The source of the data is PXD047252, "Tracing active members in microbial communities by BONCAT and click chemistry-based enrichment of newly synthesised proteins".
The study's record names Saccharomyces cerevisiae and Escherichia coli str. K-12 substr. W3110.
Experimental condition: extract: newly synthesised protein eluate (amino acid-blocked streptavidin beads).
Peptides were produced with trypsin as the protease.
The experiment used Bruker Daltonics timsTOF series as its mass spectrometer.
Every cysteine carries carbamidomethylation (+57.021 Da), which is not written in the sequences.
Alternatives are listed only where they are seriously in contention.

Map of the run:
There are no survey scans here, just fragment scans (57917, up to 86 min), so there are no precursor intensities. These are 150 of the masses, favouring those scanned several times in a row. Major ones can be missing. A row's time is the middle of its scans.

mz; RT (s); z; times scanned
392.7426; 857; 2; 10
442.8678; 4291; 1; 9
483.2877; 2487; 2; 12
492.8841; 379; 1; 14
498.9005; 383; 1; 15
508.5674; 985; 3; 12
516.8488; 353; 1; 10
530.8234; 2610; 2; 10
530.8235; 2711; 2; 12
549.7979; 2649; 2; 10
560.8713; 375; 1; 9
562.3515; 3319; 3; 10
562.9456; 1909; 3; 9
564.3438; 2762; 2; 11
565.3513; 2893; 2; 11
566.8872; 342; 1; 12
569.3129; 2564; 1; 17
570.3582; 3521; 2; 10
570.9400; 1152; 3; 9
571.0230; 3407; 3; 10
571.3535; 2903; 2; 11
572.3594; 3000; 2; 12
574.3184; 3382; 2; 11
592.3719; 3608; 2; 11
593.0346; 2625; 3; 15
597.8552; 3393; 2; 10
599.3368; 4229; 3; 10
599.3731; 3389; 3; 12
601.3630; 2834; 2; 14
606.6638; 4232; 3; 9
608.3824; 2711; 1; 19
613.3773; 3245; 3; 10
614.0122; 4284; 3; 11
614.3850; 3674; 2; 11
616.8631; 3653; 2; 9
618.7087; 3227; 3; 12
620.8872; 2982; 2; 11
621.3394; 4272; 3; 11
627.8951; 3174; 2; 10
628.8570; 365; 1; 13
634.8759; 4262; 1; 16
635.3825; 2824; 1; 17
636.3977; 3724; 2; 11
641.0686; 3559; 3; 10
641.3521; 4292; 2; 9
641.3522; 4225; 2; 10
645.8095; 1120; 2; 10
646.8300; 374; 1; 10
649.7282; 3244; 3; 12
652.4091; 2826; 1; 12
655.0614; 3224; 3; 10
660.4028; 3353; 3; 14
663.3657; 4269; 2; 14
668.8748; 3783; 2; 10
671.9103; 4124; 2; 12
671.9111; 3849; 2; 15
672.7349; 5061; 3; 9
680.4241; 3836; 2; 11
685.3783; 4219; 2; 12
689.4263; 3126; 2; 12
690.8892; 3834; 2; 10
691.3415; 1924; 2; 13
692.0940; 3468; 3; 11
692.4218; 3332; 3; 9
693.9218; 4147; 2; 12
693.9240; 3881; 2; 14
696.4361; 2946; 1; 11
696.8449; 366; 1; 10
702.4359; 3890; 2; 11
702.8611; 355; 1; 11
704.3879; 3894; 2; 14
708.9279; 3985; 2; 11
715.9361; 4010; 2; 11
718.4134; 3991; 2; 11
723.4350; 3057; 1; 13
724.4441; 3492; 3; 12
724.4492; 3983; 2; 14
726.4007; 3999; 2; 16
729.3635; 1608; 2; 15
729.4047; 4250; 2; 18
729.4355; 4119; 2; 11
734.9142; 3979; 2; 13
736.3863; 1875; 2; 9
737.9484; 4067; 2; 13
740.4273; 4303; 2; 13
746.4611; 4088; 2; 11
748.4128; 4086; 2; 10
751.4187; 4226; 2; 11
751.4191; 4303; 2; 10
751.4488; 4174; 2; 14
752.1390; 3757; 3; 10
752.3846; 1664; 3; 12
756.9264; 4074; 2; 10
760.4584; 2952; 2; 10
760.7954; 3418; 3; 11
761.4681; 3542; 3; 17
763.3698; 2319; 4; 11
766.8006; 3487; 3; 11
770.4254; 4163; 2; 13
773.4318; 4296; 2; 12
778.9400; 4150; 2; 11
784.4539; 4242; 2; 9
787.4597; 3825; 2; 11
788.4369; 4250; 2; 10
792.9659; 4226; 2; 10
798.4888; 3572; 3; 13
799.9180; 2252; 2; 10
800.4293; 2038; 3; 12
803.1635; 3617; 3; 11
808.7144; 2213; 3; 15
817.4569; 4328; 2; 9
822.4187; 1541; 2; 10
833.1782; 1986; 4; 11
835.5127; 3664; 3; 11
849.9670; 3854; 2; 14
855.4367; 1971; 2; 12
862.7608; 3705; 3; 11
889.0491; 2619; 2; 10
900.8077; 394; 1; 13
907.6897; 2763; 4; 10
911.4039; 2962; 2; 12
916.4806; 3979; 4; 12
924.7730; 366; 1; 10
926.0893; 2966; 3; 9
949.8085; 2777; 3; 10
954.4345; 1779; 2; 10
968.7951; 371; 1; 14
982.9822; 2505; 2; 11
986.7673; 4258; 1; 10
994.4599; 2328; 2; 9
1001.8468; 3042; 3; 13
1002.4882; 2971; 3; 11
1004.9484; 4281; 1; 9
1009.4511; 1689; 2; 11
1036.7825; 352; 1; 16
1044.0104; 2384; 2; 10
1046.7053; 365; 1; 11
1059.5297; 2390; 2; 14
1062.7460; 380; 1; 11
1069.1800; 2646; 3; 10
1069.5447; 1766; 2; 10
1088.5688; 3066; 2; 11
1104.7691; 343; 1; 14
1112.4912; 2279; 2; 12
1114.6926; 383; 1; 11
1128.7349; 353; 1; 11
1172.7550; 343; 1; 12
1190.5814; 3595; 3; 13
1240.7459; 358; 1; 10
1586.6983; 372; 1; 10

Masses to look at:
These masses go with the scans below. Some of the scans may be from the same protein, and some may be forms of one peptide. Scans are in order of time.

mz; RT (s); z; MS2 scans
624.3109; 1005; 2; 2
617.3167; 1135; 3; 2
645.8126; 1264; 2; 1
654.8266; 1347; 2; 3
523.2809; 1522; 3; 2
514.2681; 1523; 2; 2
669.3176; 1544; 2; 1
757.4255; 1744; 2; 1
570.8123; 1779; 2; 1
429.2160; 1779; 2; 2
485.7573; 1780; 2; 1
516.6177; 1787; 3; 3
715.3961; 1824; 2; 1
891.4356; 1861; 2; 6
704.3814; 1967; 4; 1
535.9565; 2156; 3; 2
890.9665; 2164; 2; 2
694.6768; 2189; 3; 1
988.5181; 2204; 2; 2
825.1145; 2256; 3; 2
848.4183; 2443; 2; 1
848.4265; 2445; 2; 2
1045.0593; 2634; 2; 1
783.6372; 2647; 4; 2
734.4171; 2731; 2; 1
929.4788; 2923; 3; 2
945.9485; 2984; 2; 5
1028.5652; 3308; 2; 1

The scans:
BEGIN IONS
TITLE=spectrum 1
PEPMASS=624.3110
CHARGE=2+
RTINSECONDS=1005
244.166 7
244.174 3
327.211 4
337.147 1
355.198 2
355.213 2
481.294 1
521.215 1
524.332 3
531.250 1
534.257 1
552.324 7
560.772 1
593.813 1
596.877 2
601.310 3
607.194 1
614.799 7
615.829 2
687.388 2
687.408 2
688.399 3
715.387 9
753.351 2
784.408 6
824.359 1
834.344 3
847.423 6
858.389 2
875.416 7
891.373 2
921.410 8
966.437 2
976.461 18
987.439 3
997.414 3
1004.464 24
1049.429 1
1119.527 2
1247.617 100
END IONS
Sequence: GIRPGAYCEPK
Probability: 99%
Other candidates: none close
Peak annotations: [(244.166, "y2"), (327.211, "b3"), (355.198, "y3-H2O"), (481.294, "b5"), (524.332, "a6"), (552.324, "b6"), (687.388, "a7"), (715.387, "b7"), (824.359, "y7"), (847.423, "a8"), (858.389, "b8-NH3"), (875.416, "b8"), (921.410, "y8"), (976.461, "a9"), (987.439, "b9-NH3"), (1004.464, "b9"), (1247.617, "precursor")]

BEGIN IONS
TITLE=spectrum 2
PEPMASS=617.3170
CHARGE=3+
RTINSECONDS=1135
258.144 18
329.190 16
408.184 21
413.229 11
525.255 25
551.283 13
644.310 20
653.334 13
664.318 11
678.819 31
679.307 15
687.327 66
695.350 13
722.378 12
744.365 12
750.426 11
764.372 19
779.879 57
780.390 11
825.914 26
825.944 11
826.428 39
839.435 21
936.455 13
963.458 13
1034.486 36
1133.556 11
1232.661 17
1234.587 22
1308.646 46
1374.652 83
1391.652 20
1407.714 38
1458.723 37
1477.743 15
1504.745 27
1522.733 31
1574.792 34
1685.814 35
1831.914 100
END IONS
Sequence: QAKDVAESDRGFSLAQK
Probability: 90%
Other candidates: none close
Peak annotations: [(258.144, "y2-NH3"), (525.255, "b5-NH3"), (644.310, "b12-NH3^2+"), (687.327, "b13-H2O^2+"), (695.350, "y13-H2O^2+"), (744.365, "b14-NH3^2+"), (750.426, "y7"), (779.879, "b15-NH3^2+"), (825.914, "y15^2+"), (1308.646, "y12"), (1374.652, "b13-NH3"), (1391.652, "b13"), (1407.714, "y13"), (1504.745, "b14"), (1522.733, "y14"), (1685.814, "b16-H2O")]

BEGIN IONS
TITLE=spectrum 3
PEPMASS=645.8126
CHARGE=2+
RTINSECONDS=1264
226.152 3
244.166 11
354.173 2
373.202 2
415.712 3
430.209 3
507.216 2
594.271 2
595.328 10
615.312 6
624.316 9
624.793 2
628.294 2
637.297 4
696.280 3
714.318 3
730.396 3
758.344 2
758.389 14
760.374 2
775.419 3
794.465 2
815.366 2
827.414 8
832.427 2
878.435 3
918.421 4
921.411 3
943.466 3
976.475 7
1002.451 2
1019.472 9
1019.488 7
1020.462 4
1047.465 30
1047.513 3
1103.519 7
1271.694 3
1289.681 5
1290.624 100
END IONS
Compared with scan 1, the neutral mass is about 43.00 Da heavier. Shared peaks include scan 1's y2 and y8. Shifted by that mass: that scan's b6 to 595.328, b7 to 758.389, b8 to 918.421, b9 to 1047.465.
Sequence: (+43.01)-GIRPGAYCEPK
Probability: 70%
Other candidates: something else, probability 30%
Peak annotations: [(226.152, "y2-H2O"), (244.166, "y2"), (373.202, "y3"), (595.328, "b6"), (637.297, "precursor-NH3^2+"), (730.396, "a7"), (758.389, "b7"), (918.421, "b8"), (921.411, "y8"), (1019.472, "a9"), (1047.465, "b9"), (1290.624, "precursor")]

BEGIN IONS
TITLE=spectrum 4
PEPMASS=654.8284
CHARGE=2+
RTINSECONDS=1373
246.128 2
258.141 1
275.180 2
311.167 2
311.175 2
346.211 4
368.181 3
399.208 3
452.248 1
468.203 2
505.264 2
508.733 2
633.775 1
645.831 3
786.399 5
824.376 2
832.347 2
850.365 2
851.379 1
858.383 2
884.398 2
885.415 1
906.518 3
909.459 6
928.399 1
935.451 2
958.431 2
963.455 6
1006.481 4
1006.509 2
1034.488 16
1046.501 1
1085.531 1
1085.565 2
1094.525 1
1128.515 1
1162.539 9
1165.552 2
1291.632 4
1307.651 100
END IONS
Sequence: AESDRGFSLAQK
Probability: 80%
Other candidates: something else, probability 20%
Peak annotations: [(258.141, "y2-NH3"), (346.211, "y3"), (645.831, "precursor-H2O^2+"), (832.347, "b8-H2O"), (850.365, "b8"), (906.518, "y8"), (963.455, "b9"), (1034.488, "b10"), (1162.539, "b11")]

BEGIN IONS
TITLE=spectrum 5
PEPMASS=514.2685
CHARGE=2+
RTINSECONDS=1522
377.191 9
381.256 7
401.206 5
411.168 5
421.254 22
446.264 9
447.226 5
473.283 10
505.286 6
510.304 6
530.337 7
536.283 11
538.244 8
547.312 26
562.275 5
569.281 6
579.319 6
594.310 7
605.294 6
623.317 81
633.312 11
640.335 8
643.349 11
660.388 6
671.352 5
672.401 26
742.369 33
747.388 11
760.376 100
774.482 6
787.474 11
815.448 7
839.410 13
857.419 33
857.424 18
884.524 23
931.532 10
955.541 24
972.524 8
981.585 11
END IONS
Sequence: GLPHSDVFR
Probability: 99%
Other candidates: none close
Peak annotations: [(421.254, "y3"), (536.283, "y4"), (605.294, "y5-H2O"), (623.317, "y5"), (742.369, "y6-H2O"), (760.376, "y6"), (839.410, "y7-H2O"), (857.424, "y7")]

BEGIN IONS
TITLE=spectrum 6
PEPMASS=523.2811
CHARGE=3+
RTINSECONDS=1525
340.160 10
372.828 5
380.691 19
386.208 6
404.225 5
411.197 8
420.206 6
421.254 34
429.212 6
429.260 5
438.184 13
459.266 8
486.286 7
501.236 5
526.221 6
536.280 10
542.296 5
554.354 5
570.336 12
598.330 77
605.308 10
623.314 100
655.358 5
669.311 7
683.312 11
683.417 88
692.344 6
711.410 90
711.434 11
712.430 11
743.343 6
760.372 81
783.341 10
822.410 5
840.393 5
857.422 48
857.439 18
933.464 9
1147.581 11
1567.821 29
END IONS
Against scan 5, the neutral mass is about 540.30 Da heavier. Recurring here: that scan's y3, y4, y5, y6 and y7.
Sequence: AREALGLPHSDVFR
Probability: 90%
Other candidates: none close
Peak annotations: [(340.160, "b3-NH3"), (380.691, "y6^2+"), (404.225, "y3-NH3"), (411.197, "b4-NH3"), (420.206, "y7-H2O^2+"), (421.254, "y3"), (429.212, "y7^2+"), (536.280, "y4"), (570.336, "a6"), (598.330, "b6"), (605.308, "y5-H2O"), (623.314, "y5"), (683.312, "internal PHSDVF"), (683.417, "a7"), (711.410, "b7"), (743.343, "y6-NH3"), (760.372, "y6"), (840.393, "y7-NH3"), (857.422, "y7"), (1147.581, "b11"), (1567.821, "precursor")]

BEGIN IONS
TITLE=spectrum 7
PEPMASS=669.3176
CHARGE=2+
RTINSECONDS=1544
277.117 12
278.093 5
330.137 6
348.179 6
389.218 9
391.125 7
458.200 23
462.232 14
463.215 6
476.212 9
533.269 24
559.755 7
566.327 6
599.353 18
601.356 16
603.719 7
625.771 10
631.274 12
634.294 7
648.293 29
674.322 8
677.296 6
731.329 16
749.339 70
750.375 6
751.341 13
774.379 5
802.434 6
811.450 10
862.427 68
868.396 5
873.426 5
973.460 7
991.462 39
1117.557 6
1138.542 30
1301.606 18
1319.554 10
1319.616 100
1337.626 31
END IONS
Sequence: QAFELTDASAER
Probability: 99%
Other candidates: none close
Peak annotations: [(277.117, "internal FE"), (458.200, "b4-H2O"), (462.232, "y4"), (476.212, "b4"), (533.269, "y5"), (631.274, "y6-NH3"), (648.293, "y6"), (731.329, "y7-H2O"), (749.339, "y7"), (862.427, "y8"), (973.460, "y9-H2O"), (991.462, "y9"), (1138.542, "y10"), (1337.626, "precursor")]

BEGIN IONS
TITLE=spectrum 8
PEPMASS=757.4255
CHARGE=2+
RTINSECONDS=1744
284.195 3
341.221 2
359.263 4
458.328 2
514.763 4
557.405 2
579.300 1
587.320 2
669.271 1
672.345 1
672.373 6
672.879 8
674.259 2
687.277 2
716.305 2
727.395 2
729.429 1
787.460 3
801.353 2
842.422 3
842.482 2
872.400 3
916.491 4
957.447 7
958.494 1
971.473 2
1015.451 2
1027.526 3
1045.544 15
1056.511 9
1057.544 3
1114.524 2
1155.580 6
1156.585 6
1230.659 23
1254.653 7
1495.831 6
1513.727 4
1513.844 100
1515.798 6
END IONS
Sequence: GLIGKEEDDVVVIK
Probability: 99%
Other candidates: none close
Peak annotations: [(284.195, "b3"), (341.221, "b4"), (359.263, "y3"), (458.328, "y4"), (514.763, "y9-NH3^2+"), (557.405, "y5"), (587.320, "y10^2+"), (672.373, "y12^2+"), (672.879, "y12^2+ isotope"), (727.395, "b7"), (787.460, "y7"), (842.422, "b8"), (916.491, "y8"), (957.447, "b9"), (1027.526, "y9-H2O"), (1045.544, "y9"), (1056.511, "b10"), (1155.580, "b11"), (1156.585, "b11 isotope"), (1230.659, "y11"), (1254.653, "b12"), (1513.844, "precursor")]

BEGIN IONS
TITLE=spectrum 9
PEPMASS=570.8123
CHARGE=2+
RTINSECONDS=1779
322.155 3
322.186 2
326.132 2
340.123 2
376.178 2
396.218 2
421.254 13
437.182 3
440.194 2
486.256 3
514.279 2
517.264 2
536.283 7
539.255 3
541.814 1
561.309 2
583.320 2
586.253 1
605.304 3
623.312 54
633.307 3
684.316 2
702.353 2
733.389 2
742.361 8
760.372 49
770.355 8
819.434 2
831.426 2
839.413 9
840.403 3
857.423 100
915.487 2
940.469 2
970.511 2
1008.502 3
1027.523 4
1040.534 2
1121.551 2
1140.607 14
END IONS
Relative to scan 5, this peptide measures about 113.09 Da heavier. The peaks in common include that scan's y3, y4, y5, y6 and y7.
Sequence: LGLPHSDVFR
Probability: 99%
Other candidates: none close
Peak annotations: [(322.186, "y2"), (340.123, "internal HSD"), (421.254, "y3"), (536.283, "y4"), (605.304, "y5-H2O"), (623.312, "y5"), (702.353, "b7-H2O"), (742.361, "y6-H2O"), (760.372, "y6"), (819.434, "b8"), (839.413, "y7-H2O"), (840.403, "y7-NH3"), (857.423, "y7"), (970.511, "y8"), (1027.523, "y9"), (1140.607, "precursor")]

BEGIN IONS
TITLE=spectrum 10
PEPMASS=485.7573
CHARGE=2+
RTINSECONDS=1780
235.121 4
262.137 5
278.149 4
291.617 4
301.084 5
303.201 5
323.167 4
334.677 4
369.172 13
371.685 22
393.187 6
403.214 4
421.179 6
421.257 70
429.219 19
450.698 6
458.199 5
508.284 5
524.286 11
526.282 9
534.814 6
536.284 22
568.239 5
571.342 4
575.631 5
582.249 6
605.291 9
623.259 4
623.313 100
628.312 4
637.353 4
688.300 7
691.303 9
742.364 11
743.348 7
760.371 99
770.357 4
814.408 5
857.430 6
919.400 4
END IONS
Against scan 5, the neutral mass is about 57.02 Da lighter. Recurring here: that scan's y3, y4, y5, y6 and y7.
Sequence: LPHSDVFR
Probability: 99%
Other candidates: none close
Peak annotations: [(235.121, "internal PH"), (371.685, "y6-H2O^2+"), (421.257, "y3"), (429.219, "y7^2+"), (536.284, "y4"), (623.313, "y5"), (742.364, "y6-H2O"), (743.348, "y6-NH3"), (760.371, "y6"), (857.430, "y7")]

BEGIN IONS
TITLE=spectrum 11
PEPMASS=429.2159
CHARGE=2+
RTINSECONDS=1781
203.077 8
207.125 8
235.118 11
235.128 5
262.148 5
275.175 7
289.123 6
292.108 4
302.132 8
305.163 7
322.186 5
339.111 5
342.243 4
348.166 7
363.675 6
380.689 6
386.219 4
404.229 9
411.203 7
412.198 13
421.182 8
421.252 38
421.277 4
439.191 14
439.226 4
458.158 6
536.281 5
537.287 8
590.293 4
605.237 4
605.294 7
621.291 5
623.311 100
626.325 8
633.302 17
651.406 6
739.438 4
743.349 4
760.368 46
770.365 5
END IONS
Compared with scan 10, this peptide measures about 113.08 Da lighter. Shared peaks include scan 10's y3, y4, y5 and y6.
Sequence: PHSDVFR
Probability: 99%
Other candidates: none close
Peak annotations: [(207.125, "a2"), (235.118, "b2"), (302.132, "internal SDV"), (305.163, "y2-NH3"), (322.186, "y2"), (380.689, "y6^2+"), (404.229, "y3-NH3"), (421.252, "y3"), (439.191, "internal HSDV"), (536.281, "y4"), (623.311, "y5"), (743.349, "y6-NH3"), (760.368, "y6")]

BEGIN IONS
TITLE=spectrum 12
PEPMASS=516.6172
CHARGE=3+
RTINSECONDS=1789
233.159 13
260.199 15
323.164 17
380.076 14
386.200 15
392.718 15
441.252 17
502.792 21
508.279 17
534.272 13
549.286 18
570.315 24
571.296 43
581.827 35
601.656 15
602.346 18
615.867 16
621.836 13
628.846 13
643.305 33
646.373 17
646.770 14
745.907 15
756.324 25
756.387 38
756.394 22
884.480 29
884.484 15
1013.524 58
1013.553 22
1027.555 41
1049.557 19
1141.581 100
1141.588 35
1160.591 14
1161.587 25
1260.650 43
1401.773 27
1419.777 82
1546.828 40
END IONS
Sequence: GAEKLREELDFLK
Probability: 99%
Other candidates: none close
Peak annotations: [(260.199, "y2"), (386.200, "b4"), (392.718, "b7^2+"), (571.296, "b10^2+"), (581.827, "y9^2+"), (745.907, "y12^2+"), (1049.557, "y8"), (1141.588, "b10"), (1401.773, "y11-H2O"), (1419.777, "y11")]

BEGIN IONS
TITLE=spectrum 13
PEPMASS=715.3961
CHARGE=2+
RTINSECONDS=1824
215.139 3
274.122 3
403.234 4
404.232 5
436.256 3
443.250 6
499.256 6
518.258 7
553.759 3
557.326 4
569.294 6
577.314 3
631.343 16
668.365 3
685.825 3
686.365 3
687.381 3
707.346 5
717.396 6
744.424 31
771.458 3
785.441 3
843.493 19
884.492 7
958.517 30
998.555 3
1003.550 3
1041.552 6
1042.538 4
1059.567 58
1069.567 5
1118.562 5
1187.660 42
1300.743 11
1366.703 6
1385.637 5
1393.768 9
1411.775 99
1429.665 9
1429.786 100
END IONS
Sequence: ELKTDVLIDEVR
Probability: 99%
Other candidates: none close
Peak annotations: [(215.139, "a2"), (403.234, "y3"), (518.258, "y4"), (569.294, "b5-H2O"), (631.343, "y5"), (668.365, "b6-H2O"), (686.365, "b6"), (744.424, "y6"), (843.493, "y7"), (958.517, "y8"), (1041.552, "y9-H2O"), (1042.538, "y9-NH3"), (1059.567, "y9"), (1187.660, "y10"), (1300.743, "y11"), (1429.786, "precursor")]

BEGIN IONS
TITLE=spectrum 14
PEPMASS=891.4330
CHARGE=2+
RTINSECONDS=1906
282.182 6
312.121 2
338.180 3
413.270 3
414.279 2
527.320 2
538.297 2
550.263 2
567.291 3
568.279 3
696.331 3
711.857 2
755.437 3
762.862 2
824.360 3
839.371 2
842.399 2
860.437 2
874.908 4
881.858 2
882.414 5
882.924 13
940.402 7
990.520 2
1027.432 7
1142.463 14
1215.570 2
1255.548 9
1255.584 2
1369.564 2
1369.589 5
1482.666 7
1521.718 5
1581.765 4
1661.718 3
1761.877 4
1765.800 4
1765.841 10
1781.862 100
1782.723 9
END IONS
Sequence: VTVLNLDSDEEQTYR
Probability: 99%
Other candidates: none close
Peak annotations: [(282.182, "b3-H2O"), (338.180, "y2"), (413.270, "b4"), (527.320, "b5"), (550.263, "y4-NH3"), (567.291, "y4"), (696.331, "y5"), (755.437, "b7"), (882.924, "precursor-NH3^2+"), (940.402, "y7"), (1027.432, "y8"), (1142.463, "y9"), (1215.570, "b11"), (1255.548, "y10"), (1369.589, "y11"), (1482.666, "y12"), (1781.862, "precursor")]

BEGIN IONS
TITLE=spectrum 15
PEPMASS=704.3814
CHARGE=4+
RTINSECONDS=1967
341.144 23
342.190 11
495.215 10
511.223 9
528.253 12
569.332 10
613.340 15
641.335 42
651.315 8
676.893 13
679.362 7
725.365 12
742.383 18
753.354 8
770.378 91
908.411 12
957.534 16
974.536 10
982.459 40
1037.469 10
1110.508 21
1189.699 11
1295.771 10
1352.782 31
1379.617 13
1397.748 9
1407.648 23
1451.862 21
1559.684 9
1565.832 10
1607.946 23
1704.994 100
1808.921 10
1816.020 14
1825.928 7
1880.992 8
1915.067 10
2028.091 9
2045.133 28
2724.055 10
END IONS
Sequence: NAREGIEPDQPGVVGPIKQIEALQQK
Probability: 90%
Other candidates: none close
Peak annotations: [(341.144, "internal PDQ"), (342.190, "b3"), (495.215, "internal PDQPG"), (511.223, "b5-NH3"), (528.253, "b5"), (613.340, "a6"), (641.335, "b6"), (676.893, "y12^2+"), (742.383, "a7"), (753.354, "b7-NH3"), (770.378, "b7"), (957.534, "y8"), (974.536, "y18^2+"), (982.459, "b9"), (1110.508, "b10"), (1295.771, "y11"), (1352.782, "y12"), (1451.862, "y13"), (1607.946, "y15"), (1704.994, "y16"), (1816.020, "y17-NH3"), (2028.091, "y19-NH3"), (2045.133, "y19")]

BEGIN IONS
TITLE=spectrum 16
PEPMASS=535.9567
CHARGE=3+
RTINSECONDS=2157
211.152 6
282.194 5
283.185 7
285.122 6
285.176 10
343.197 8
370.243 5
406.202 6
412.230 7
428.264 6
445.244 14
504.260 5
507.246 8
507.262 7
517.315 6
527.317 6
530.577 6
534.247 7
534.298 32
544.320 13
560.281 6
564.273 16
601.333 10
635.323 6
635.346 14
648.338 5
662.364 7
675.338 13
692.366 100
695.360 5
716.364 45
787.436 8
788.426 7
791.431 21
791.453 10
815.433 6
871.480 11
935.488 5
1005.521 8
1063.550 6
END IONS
Sequence: PLAYVGDVVGTGSSRK
Probability: 99%
Other candidates: none close
Peak annotations: [(445.244, "b4"), (534.298, "y5"), (544.320, "b5"), (601.333, "b6"), (635.346, "y6"), (675.338, "y7-NH3"), (692.366, "y7"), (716.364, "b7"), (787.436, "a8"), (791.431, "y8"), (815.433, "b8"), (1005.521, "y10")]

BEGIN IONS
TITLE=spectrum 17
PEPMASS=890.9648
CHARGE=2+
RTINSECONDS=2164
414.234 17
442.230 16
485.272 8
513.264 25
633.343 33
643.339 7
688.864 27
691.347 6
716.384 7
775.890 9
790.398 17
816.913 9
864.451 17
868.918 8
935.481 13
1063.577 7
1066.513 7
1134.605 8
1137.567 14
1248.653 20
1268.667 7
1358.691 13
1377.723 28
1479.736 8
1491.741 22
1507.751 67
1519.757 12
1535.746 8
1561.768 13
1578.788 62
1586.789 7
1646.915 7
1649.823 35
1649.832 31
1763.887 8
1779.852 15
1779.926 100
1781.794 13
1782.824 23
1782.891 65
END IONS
Sequence: AAEGIAPKPLDANQMAAL
Probability: 99%
Other candidates: none close
Peak annotations: [(414.234, "a5"), (442.230, "b5"), (485.272, "a6"), (513.264, "b6"), (688.864, "b14^2+"), (816.913, "b17-NH3^2+"), (1063.577, "b11"), (1134.605, "b12"), (1248.653, "b13"), (1268.667, "y12"), (1358.691, "b14-H2O"), (1507.751, "b15"), (1561.768, "b16-NH3"), (1578.788, "b16"), (1649.832, "b17")]

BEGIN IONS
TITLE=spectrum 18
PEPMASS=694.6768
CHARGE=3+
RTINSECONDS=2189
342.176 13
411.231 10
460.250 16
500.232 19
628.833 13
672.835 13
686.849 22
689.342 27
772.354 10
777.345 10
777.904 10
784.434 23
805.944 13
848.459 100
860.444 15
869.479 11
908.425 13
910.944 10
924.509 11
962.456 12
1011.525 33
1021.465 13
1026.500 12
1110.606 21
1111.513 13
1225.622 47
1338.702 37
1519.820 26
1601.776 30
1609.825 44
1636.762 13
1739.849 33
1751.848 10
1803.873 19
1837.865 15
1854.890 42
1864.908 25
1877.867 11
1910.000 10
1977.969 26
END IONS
Sequence: NLNMGDVIDVYPYKGEVR
Probability: 99%
Other candidates: none close
Peak annotations: [(342.176, "b3"), (460.250, "y4"), (848.459, "y7"), (1011.525, "y8"), (1110.606, "y9"), (1225.622, "y10"), (1338.702, "y11"), (1609.825, "y14"), (1837.865, "y16-NH3"), (1854.890, "y16")]

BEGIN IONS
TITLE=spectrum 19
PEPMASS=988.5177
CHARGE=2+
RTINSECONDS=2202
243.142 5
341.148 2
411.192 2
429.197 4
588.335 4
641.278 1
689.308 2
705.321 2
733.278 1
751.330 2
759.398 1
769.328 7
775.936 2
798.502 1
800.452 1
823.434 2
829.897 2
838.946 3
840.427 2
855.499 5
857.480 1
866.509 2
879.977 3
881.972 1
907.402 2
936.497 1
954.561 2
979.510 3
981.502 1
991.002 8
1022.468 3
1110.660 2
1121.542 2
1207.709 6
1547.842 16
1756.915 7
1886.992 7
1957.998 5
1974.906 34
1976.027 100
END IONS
Sequence: EGIEPDQPGVVGPIKQIEA
Probability: 99%
Other candidates: none close
Peak annotations: [(411.192, "b4-H2O"), (429.197, "b4"), (588.335, "y5"), (641.278, "b6"), (751.330, "b7-H2O"), (769.328, "b7"), (838.946, "y16^2+"), (855.499, "y8"), (954.561, "y9"), (979.510, "precursor-H2O^2+"), (1022.468, "b10"), (1110.660, "y11"), (1121.542, "b11"), (1207.709, "y12"), (1547.842, "y15"), (1886.992, "b18"), (1976.027, "precursor")]

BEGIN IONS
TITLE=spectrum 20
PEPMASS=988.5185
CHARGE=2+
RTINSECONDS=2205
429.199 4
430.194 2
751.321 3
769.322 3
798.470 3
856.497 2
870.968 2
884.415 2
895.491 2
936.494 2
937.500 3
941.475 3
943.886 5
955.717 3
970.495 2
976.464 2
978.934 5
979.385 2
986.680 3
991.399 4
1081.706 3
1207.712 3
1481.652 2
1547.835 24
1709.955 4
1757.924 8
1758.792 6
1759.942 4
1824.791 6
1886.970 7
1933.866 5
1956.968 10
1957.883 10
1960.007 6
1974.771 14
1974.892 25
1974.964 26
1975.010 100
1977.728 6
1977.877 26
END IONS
The same precursor as scan 19 and at about the same time. Shared peaks include that scan's b4, b7, b18, y12 and y15.
Sequence: EGIEPDQPGVVGPIKQIEA
Probability: 75%
Other candidates: something else, probability 25%
Peak annotations: [(429.199, "b4"), (751.321, "b7-H2O"), (769.322, "b7"), (798.470, "y7"), (870.968, "b17-NH3^2+"), (895.491, "y17^2+"), (1207.712, "y12"), (1547.835, "y15"), (1757.924, "b17"), (1886.970, "b18")]

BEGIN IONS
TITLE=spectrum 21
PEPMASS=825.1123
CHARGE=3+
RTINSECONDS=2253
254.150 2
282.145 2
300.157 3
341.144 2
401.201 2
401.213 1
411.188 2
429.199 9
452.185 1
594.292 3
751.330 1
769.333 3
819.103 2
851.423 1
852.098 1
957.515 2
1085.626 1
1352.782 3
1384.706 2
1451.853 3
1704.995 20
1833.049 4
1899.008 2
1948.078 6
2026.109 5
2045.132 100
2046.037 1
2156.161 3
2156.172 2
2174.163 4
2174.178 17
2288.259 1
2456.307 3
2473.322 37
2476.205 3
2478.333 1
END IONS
Relative to scan 15, this peptide measures about 341.18 Da lighter. The peaks in common include that scan's y12, y13, y16 and y19. Moved by the same mass: that scan's b6 to 300.157 (b3 here), b7 to 429.199 (b4 here), b10 to 769.333 (b7 here).
Sequence: EGIEPDQPGVVGPIKQIEALQQK
Probability: 90%
Other candidates: none close
Peak annotations: [(254.150, "internal PGV"), (282.145, "b3-H2O"), (300.157, "b3"), (341.144, "internal PDQ"), (401.201, "a4"), (411.188, "b4-H2O"), (429.199, "b4"), (751.330, "b7-H2O"), (769.333, "b7"), (819.103, "precursor-H2O^3+"), (1085.626, "y9"), (1352.782, "y12"), (1451.853, "y13"), (1704.995, "y16"), (1833.049, "y17"), (1948.078, "y18"), (2045.132, "y19"), (2156.172, "y20-H2O"), (2174.178, "y20"), (2473.322, "precursor")]

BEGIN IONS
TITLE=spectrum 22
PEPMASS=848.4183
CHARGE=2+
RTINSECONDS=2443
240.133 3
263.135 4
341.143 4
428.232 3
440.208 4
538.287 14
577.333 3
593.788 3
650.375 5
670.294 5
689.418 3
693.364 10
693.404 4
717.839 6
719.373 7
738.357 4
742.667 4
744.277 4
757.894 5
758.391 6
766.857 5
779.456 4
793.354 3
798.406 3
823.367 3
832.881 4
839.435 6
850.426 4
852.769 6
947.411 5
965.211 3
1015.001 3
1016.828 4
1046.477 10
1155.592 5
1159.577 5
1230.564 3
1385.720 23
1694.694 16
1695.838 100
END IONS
Sequence: TPGGEVEFEVIKVEY
Probability: 50%
Other candidates: something else, probability 50%
Peak annotations: [(341.143, "internal PGGE"), (538.287, "y4"), (670.294, "b7"), (693.364, "b13^2+"), (757.894, "b14^2+"), (758.391, "b14^2+ isotope"), (839.435, "precursor-H2O^2+"), (1155.592, "y9"), (1385.720, "b13"), (1695.838, "precursor")]

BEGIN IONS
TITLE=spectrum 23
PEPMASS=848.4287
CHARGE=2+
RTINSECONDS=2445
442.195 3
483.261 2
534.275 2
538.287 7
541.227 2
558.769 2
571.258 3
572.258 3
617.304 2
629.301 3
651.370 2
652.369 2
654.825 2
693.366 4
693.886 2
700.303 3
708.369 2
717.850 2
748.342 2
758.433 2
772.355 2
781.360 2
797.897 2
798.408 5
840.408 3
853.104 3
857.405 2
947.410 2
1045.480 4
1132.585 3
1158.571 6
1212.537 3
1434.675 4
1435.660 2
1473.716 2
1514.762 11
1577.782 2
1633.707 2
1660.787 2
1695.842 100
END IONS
Sequence: TPGGEVEFEVIKVEY
Probability: 80%
Other candidates: something else, probability 20%
Peak annotations: [(442.195, "b5"), (538.287, "y4"), (651.370, "y5"), (693.366, "b13^2+"), (797.897, "y14^2+"), (1045.480, "b10"), (1158.571, "b11"), (1514.762, "b14"), (1577.782, "y14-NH3"), (1695.842, "precursor")]

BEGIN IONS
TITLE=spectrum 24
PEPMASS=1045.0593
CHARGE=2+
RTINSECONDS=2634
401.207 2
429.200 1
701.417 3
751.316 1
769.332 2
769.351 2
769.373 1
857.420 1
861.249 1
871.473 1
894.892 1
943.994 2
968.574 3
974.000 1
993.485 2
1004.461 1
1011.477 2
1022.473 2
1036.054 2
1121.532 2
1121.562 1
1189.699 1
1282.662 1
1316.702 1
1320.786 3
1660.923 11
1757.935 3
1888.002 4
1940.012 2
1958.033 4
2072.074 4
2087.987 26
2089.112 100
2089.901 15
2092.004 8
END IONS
Compared with scan 19, this peptide measures about 113.08 Da heavier. The peaks in common include scan 19's b4, b7 and b10. Moved by the same mass: that scan's y5 to 701.417 (y6 here), y8 to 968.574 (y9 here), y12 to 1320.786 (y13 here), y15 to 1660.923 (y16 here).
Sequence: EGIEPDQPGVVGPIKQIEAL
Probability: 90%
Other candidates: none close
Peak annotations: [(429.200, "b4"), (701.417, "y6"), (751.316, "b7-H2O"), (769.332, "b7"), (943.994, "b18^2+"), (968.574, "y9"), (1004.461, "b10-H2O"), (1022.473, "b10"), (1036.054, "precursor-H2O^2+"), (1320.786, "y13"), (1660.923, "y16"), (1757.935, "b17"), (1940.012, "b19-H2O"), (1958.033, "b19"), (2089.112, "precursor")]

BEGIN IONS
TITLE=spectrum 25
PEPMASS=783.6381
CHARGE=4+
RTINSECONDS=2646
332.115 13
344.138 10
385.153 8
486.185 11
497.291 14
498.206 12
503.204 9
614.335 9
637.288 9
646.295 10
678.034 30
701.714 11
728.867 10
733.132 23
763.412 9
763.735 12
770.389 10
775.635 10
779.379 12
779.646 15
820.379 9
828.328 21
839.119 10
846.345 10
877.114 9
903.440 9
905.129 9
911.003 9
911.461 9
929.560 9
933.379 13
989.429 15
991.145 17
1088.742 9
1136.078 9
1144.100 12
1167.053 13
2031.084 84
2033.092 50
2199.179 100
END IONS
Sequence: GETNTDDLSPAPDAWSRPDIPLHALAMLK
Probability: 60%
Other candidates: something else, probability 40%
Peak annotations: [(486.185, "b5-NH3"), (497.291, "y9^2+"), (503.204, "b5"), (779.379, "precursor-NH3^4+"), (828.328, "b8-H2O"), (846.345, "b8"), (877.114, "y24^3+"), (933.379, "b9"), (2031.084, "y18"), (2199.179, "y20")]

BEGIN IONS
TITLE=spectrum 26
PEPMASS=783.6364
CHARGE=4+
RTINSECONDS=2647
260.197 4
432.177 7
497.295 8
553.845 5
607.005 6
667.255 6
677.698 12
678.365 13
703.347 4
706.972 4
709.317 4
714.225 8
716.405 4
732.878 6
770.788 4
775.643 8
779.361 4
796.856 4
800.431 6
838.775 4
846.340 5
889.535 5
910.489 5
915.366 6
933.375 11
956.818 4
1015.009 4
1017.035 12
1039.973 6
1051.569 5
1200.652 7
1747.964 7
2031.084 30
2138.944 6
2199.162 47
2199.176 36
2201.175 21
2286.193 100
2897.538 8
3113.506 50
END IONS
Sequence: GETNTDDLSPAPDAWSRPDIPLHALAMLK
Probability: 90%
Other candidates: none close
Peak annotations: [(260.197, "y2"), (497.295, "y9^2+"), (553.845, "y10^2+"), (607.005, "y16^3+"), (677.698, "y18^3+"), (800.431, "y22^3+"), (838.775, "y23^3+"), (846.340, "b8"), (915.366, "b9-H2O"), (933.375, "b9"), (1051.569, "y19^2+"), (1747.964, "y15"), (2031.084, "y18"), (2138.944, "b20"), (2199.176, "y20"), (2286.193, "y21")]

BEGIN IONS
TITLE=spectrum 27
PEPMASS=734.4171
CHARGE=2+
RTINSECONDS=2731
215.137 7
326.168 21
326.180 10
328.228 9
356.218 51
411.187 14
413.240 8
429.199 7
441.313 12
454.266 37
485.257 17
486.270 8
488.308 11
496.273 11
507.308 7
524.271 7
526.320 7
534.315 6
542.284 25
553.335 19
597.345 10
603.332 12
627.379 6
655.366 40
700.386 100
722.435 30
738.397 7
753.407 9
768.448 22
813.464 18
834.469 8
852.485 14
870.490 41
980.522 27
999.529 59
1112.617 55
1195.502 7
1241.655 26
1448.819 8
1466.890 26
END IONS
Sequence: ILEIEGLPDLKVE
Probability: 99%
Other candidates: none close
Peak annotations: [(326.168, "internal LPD"), (328.228, "a3"), (356.218, "b3"), (413.240, "internal IEGL"), (429.199, "internal EIEG"), (454.266, "internal PDLK"), (485.257, "internal LEIE"), (488.308, "y4"), (553.335, "internal PDLKV"), (603.332, "y5"), (655.366, "b6"), (700.386, "y6"), (768.448, "b7"), (813.464, "y7"), (852.485, "y8-H2O"), (870.490, "y8"), (980.522, "b9"), (999.529, "y9"), (1112.617, "y10"), (1241.655, "y11")]

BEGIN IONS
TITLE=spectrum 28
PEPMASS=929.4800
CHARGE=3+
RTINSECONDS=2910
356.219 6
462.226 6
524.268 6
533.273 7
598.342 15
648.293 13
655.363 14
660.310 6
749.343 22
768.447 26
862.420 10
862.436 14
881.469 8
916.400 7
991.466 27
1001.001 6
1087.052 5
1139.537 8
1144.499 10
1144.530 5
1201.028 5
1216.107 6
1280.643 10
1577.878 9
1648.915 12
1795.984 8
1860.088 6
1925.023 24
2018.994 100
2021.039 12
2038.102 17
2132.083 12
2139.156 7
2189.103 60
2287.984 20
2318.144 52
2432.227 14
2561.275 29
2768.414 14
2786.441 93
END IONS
Relative to scan 27, this peptide measures about 1318.60 Da heavier. Recurring here: scan 27's b3, b6 and b7. Moved by the same mass: scan 27's y6 to 2018.994 (y18 here), y7 to 2132.083 (y19 here), y8 to 2189.103 (y20 here), y9 to 2318.144 (y21 here).
Sequence: ILEIEGLPDLKVEQAFELTDASAER
Probability: 99%
Other candidates: none close
Peak annotations: [(356.219, "b3"), (462.226, "y4"), (533.273, "y5"), (598.342, "b5"), (648.293, "y6"), (655.363, "b6"), (660.310, "y12-H2O^2+"), (749.343, "y7"), (768.447, "b7"), (862.420, "y8"), (991.466, "y9"), (1001.001, "y18-H2O^2+"), (1216.107, "y22^2+"), (1280.643, "y23^2+"), (1577.878, "b14"), (1648.915, "b15"), (1795.984, "b16"), (1925.023, "b17"), (2018.994, "y18"), (2038.102, "b18"), (2132.083, "y19"), (2139.156, "b19"), (2189.103, "y20"), (2318.144, "y21"), (2786.441, "precursor")]

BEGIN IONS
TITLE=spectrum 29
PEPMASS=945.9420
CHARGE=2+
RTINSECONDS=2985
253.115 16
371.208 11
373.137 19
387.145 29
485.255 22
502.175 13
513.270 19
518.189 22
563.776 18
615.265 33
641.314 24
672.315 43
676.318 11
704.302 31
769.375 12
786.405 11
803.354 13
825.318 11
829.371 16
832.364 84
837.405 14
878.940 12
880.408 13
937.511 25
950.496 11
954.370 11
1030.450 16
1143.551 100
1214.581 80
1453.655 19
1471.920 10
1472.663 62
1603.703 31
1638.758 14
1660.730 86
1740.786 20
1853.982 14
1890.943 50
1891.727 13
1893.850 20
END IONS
Sequence: WLANPELLEADADAEYA
Probability: 85%
Other candidates: something else, probability 15%
Peak annotations: [(253.115, "y2"), (371.208, "b3"), (485.255, "b4"), (825.318, "y8"), (937.511, "b8"), (954.370, "y9"), (1638.758, "b15")]

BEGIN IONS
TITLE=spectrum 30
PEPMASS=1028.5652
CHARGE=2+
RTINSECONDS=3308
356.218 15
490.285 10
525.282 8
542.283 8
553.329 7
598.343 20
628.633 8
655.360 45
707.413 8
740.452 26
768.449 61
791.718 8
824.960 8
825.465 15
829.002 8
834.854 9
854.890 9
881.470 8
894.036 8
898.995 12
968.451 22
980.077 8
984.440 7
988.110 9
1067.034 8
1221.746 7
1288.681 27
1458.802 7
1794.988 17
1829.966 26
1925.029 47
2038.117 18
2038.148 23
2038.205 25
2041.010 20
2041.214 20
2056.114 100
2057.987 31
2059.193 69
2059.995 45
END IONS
Relative to scan 27, this peptide measures about 588.30 Da heavier. Recurring here: that scan's b3, b6 and b7. Shifted by that mass: that scan's y6 to 1288.681 (y11 here), y8 to 1458.802 (y13 here), y11 to 1829.966 (y16 here).
Sequence: ILEIEGLPDLKVEQAFEL
Probability: 85%
Other candidates: something else, probability 15%
Peak annotations: [(356.218, "b3"), (598.343, "b5"), (655.360, "b6"), (740.452, "a7"), (768.449, "b7"), (824.960, "b15^2+"), (825.465, "b15^2+ isotope"), (1288.681, "y11"), (1458.802, "y13"), (1829.966, "y16"), (1925.029, "b17"), (2056.114, "precursor")]

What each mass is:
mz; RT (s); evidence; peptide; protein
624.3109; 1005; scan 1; GIRPGAYCEPK; acnB
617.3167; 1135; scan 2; QAKDVAESDRGFSLAQK; acnB
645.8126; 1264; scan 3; (+43.01)-GIRPGAYCEPK (uncertain); acnB, if the peptide is right
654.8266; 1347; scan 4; AESDRGFSLAQK (uncertain); acnB, if the peptide is right
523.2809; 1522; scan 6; AREALGLPHSDVFR; acnB
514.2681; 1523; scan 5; GLPHSDVFR; acnB
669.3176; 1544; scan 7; QAFELTDASAER; acnB
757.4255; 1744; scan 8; GLIGKEEDDVVVIK; greA
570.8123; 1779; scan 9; LGLPHSDVFR; acnB
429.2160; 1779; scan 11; PHSDVFR; acnB
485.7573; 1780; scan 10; LPHSDVFR; acnB
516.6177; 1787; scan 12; GAEKLREELDFLK; greA
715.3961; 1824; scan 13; ELKTDVLIDEVR; acnB
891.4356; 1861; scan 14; VTVLNLDSDEEQTYR; greA
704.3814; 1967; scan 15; NAREGIEPDQPGVVGPIKQIEALQQK; acnB
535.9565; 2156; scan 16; PLAYVGDVVGTGSSRK; acnB
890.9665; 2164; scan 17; AAEGIAPKPLDANQMAAL; acnB
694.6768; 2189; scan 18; NLNMGDVIDVYPYKGEVR; acnB
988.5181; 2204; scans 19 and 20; EGIEPDQPGVVGPIKQIEA; acnB
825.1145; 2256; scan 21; EGIEPDQPGVVGPIKQIEALQQK; acnB
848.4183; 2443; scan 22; TPGGEVEFEVIKVEY (uncertain); greA, if the peptide is right
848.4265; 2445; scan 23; TPGGEVEFEVIKVEY (uncertain); greA, if the peptide is right
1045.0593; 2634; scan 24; EGIEPDQPGVVGPIKQIEAL; acnB
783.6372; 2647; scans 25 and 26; GETNTDDLSPAPDAWSRPDIPLHALAMLK; acnB
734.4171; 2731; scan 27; ILEIEGLPDLKVE; acnB
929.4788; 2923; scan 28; ILEIEGLPDLKVEQAFELTDASAER; acnB
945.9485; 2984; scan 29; WLANPELLEADADAEYA; acnB
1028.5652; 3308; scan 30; ILEIEGLPDLKVEQAFEL; acnB

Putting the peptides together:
- Scans 1, 2, 5, 6, 7, 9, 10, 11, 13, 15, 16, 17, 18, 19, 21, 24, 26, 27, 28, 29 and 30: 21 peptides of Aconitate hydratase B (acnB, P36683). These scans cover residues 13-30, 175-229, 232-247, 300-317, 329-340, 357-387, 397-407, 578-602 and 651-667 of its 865 residues. Scans 3, 4, 20 and 25 may belong here too.
- Scans 8, 12 and 14: 3 peptides of Transcription elongation factor GreA (greA, P0A6W7). These scans cover residues 10-22, 92-106 and 129-142 of its 158 residues. Scans 22 and 23 may belong here too.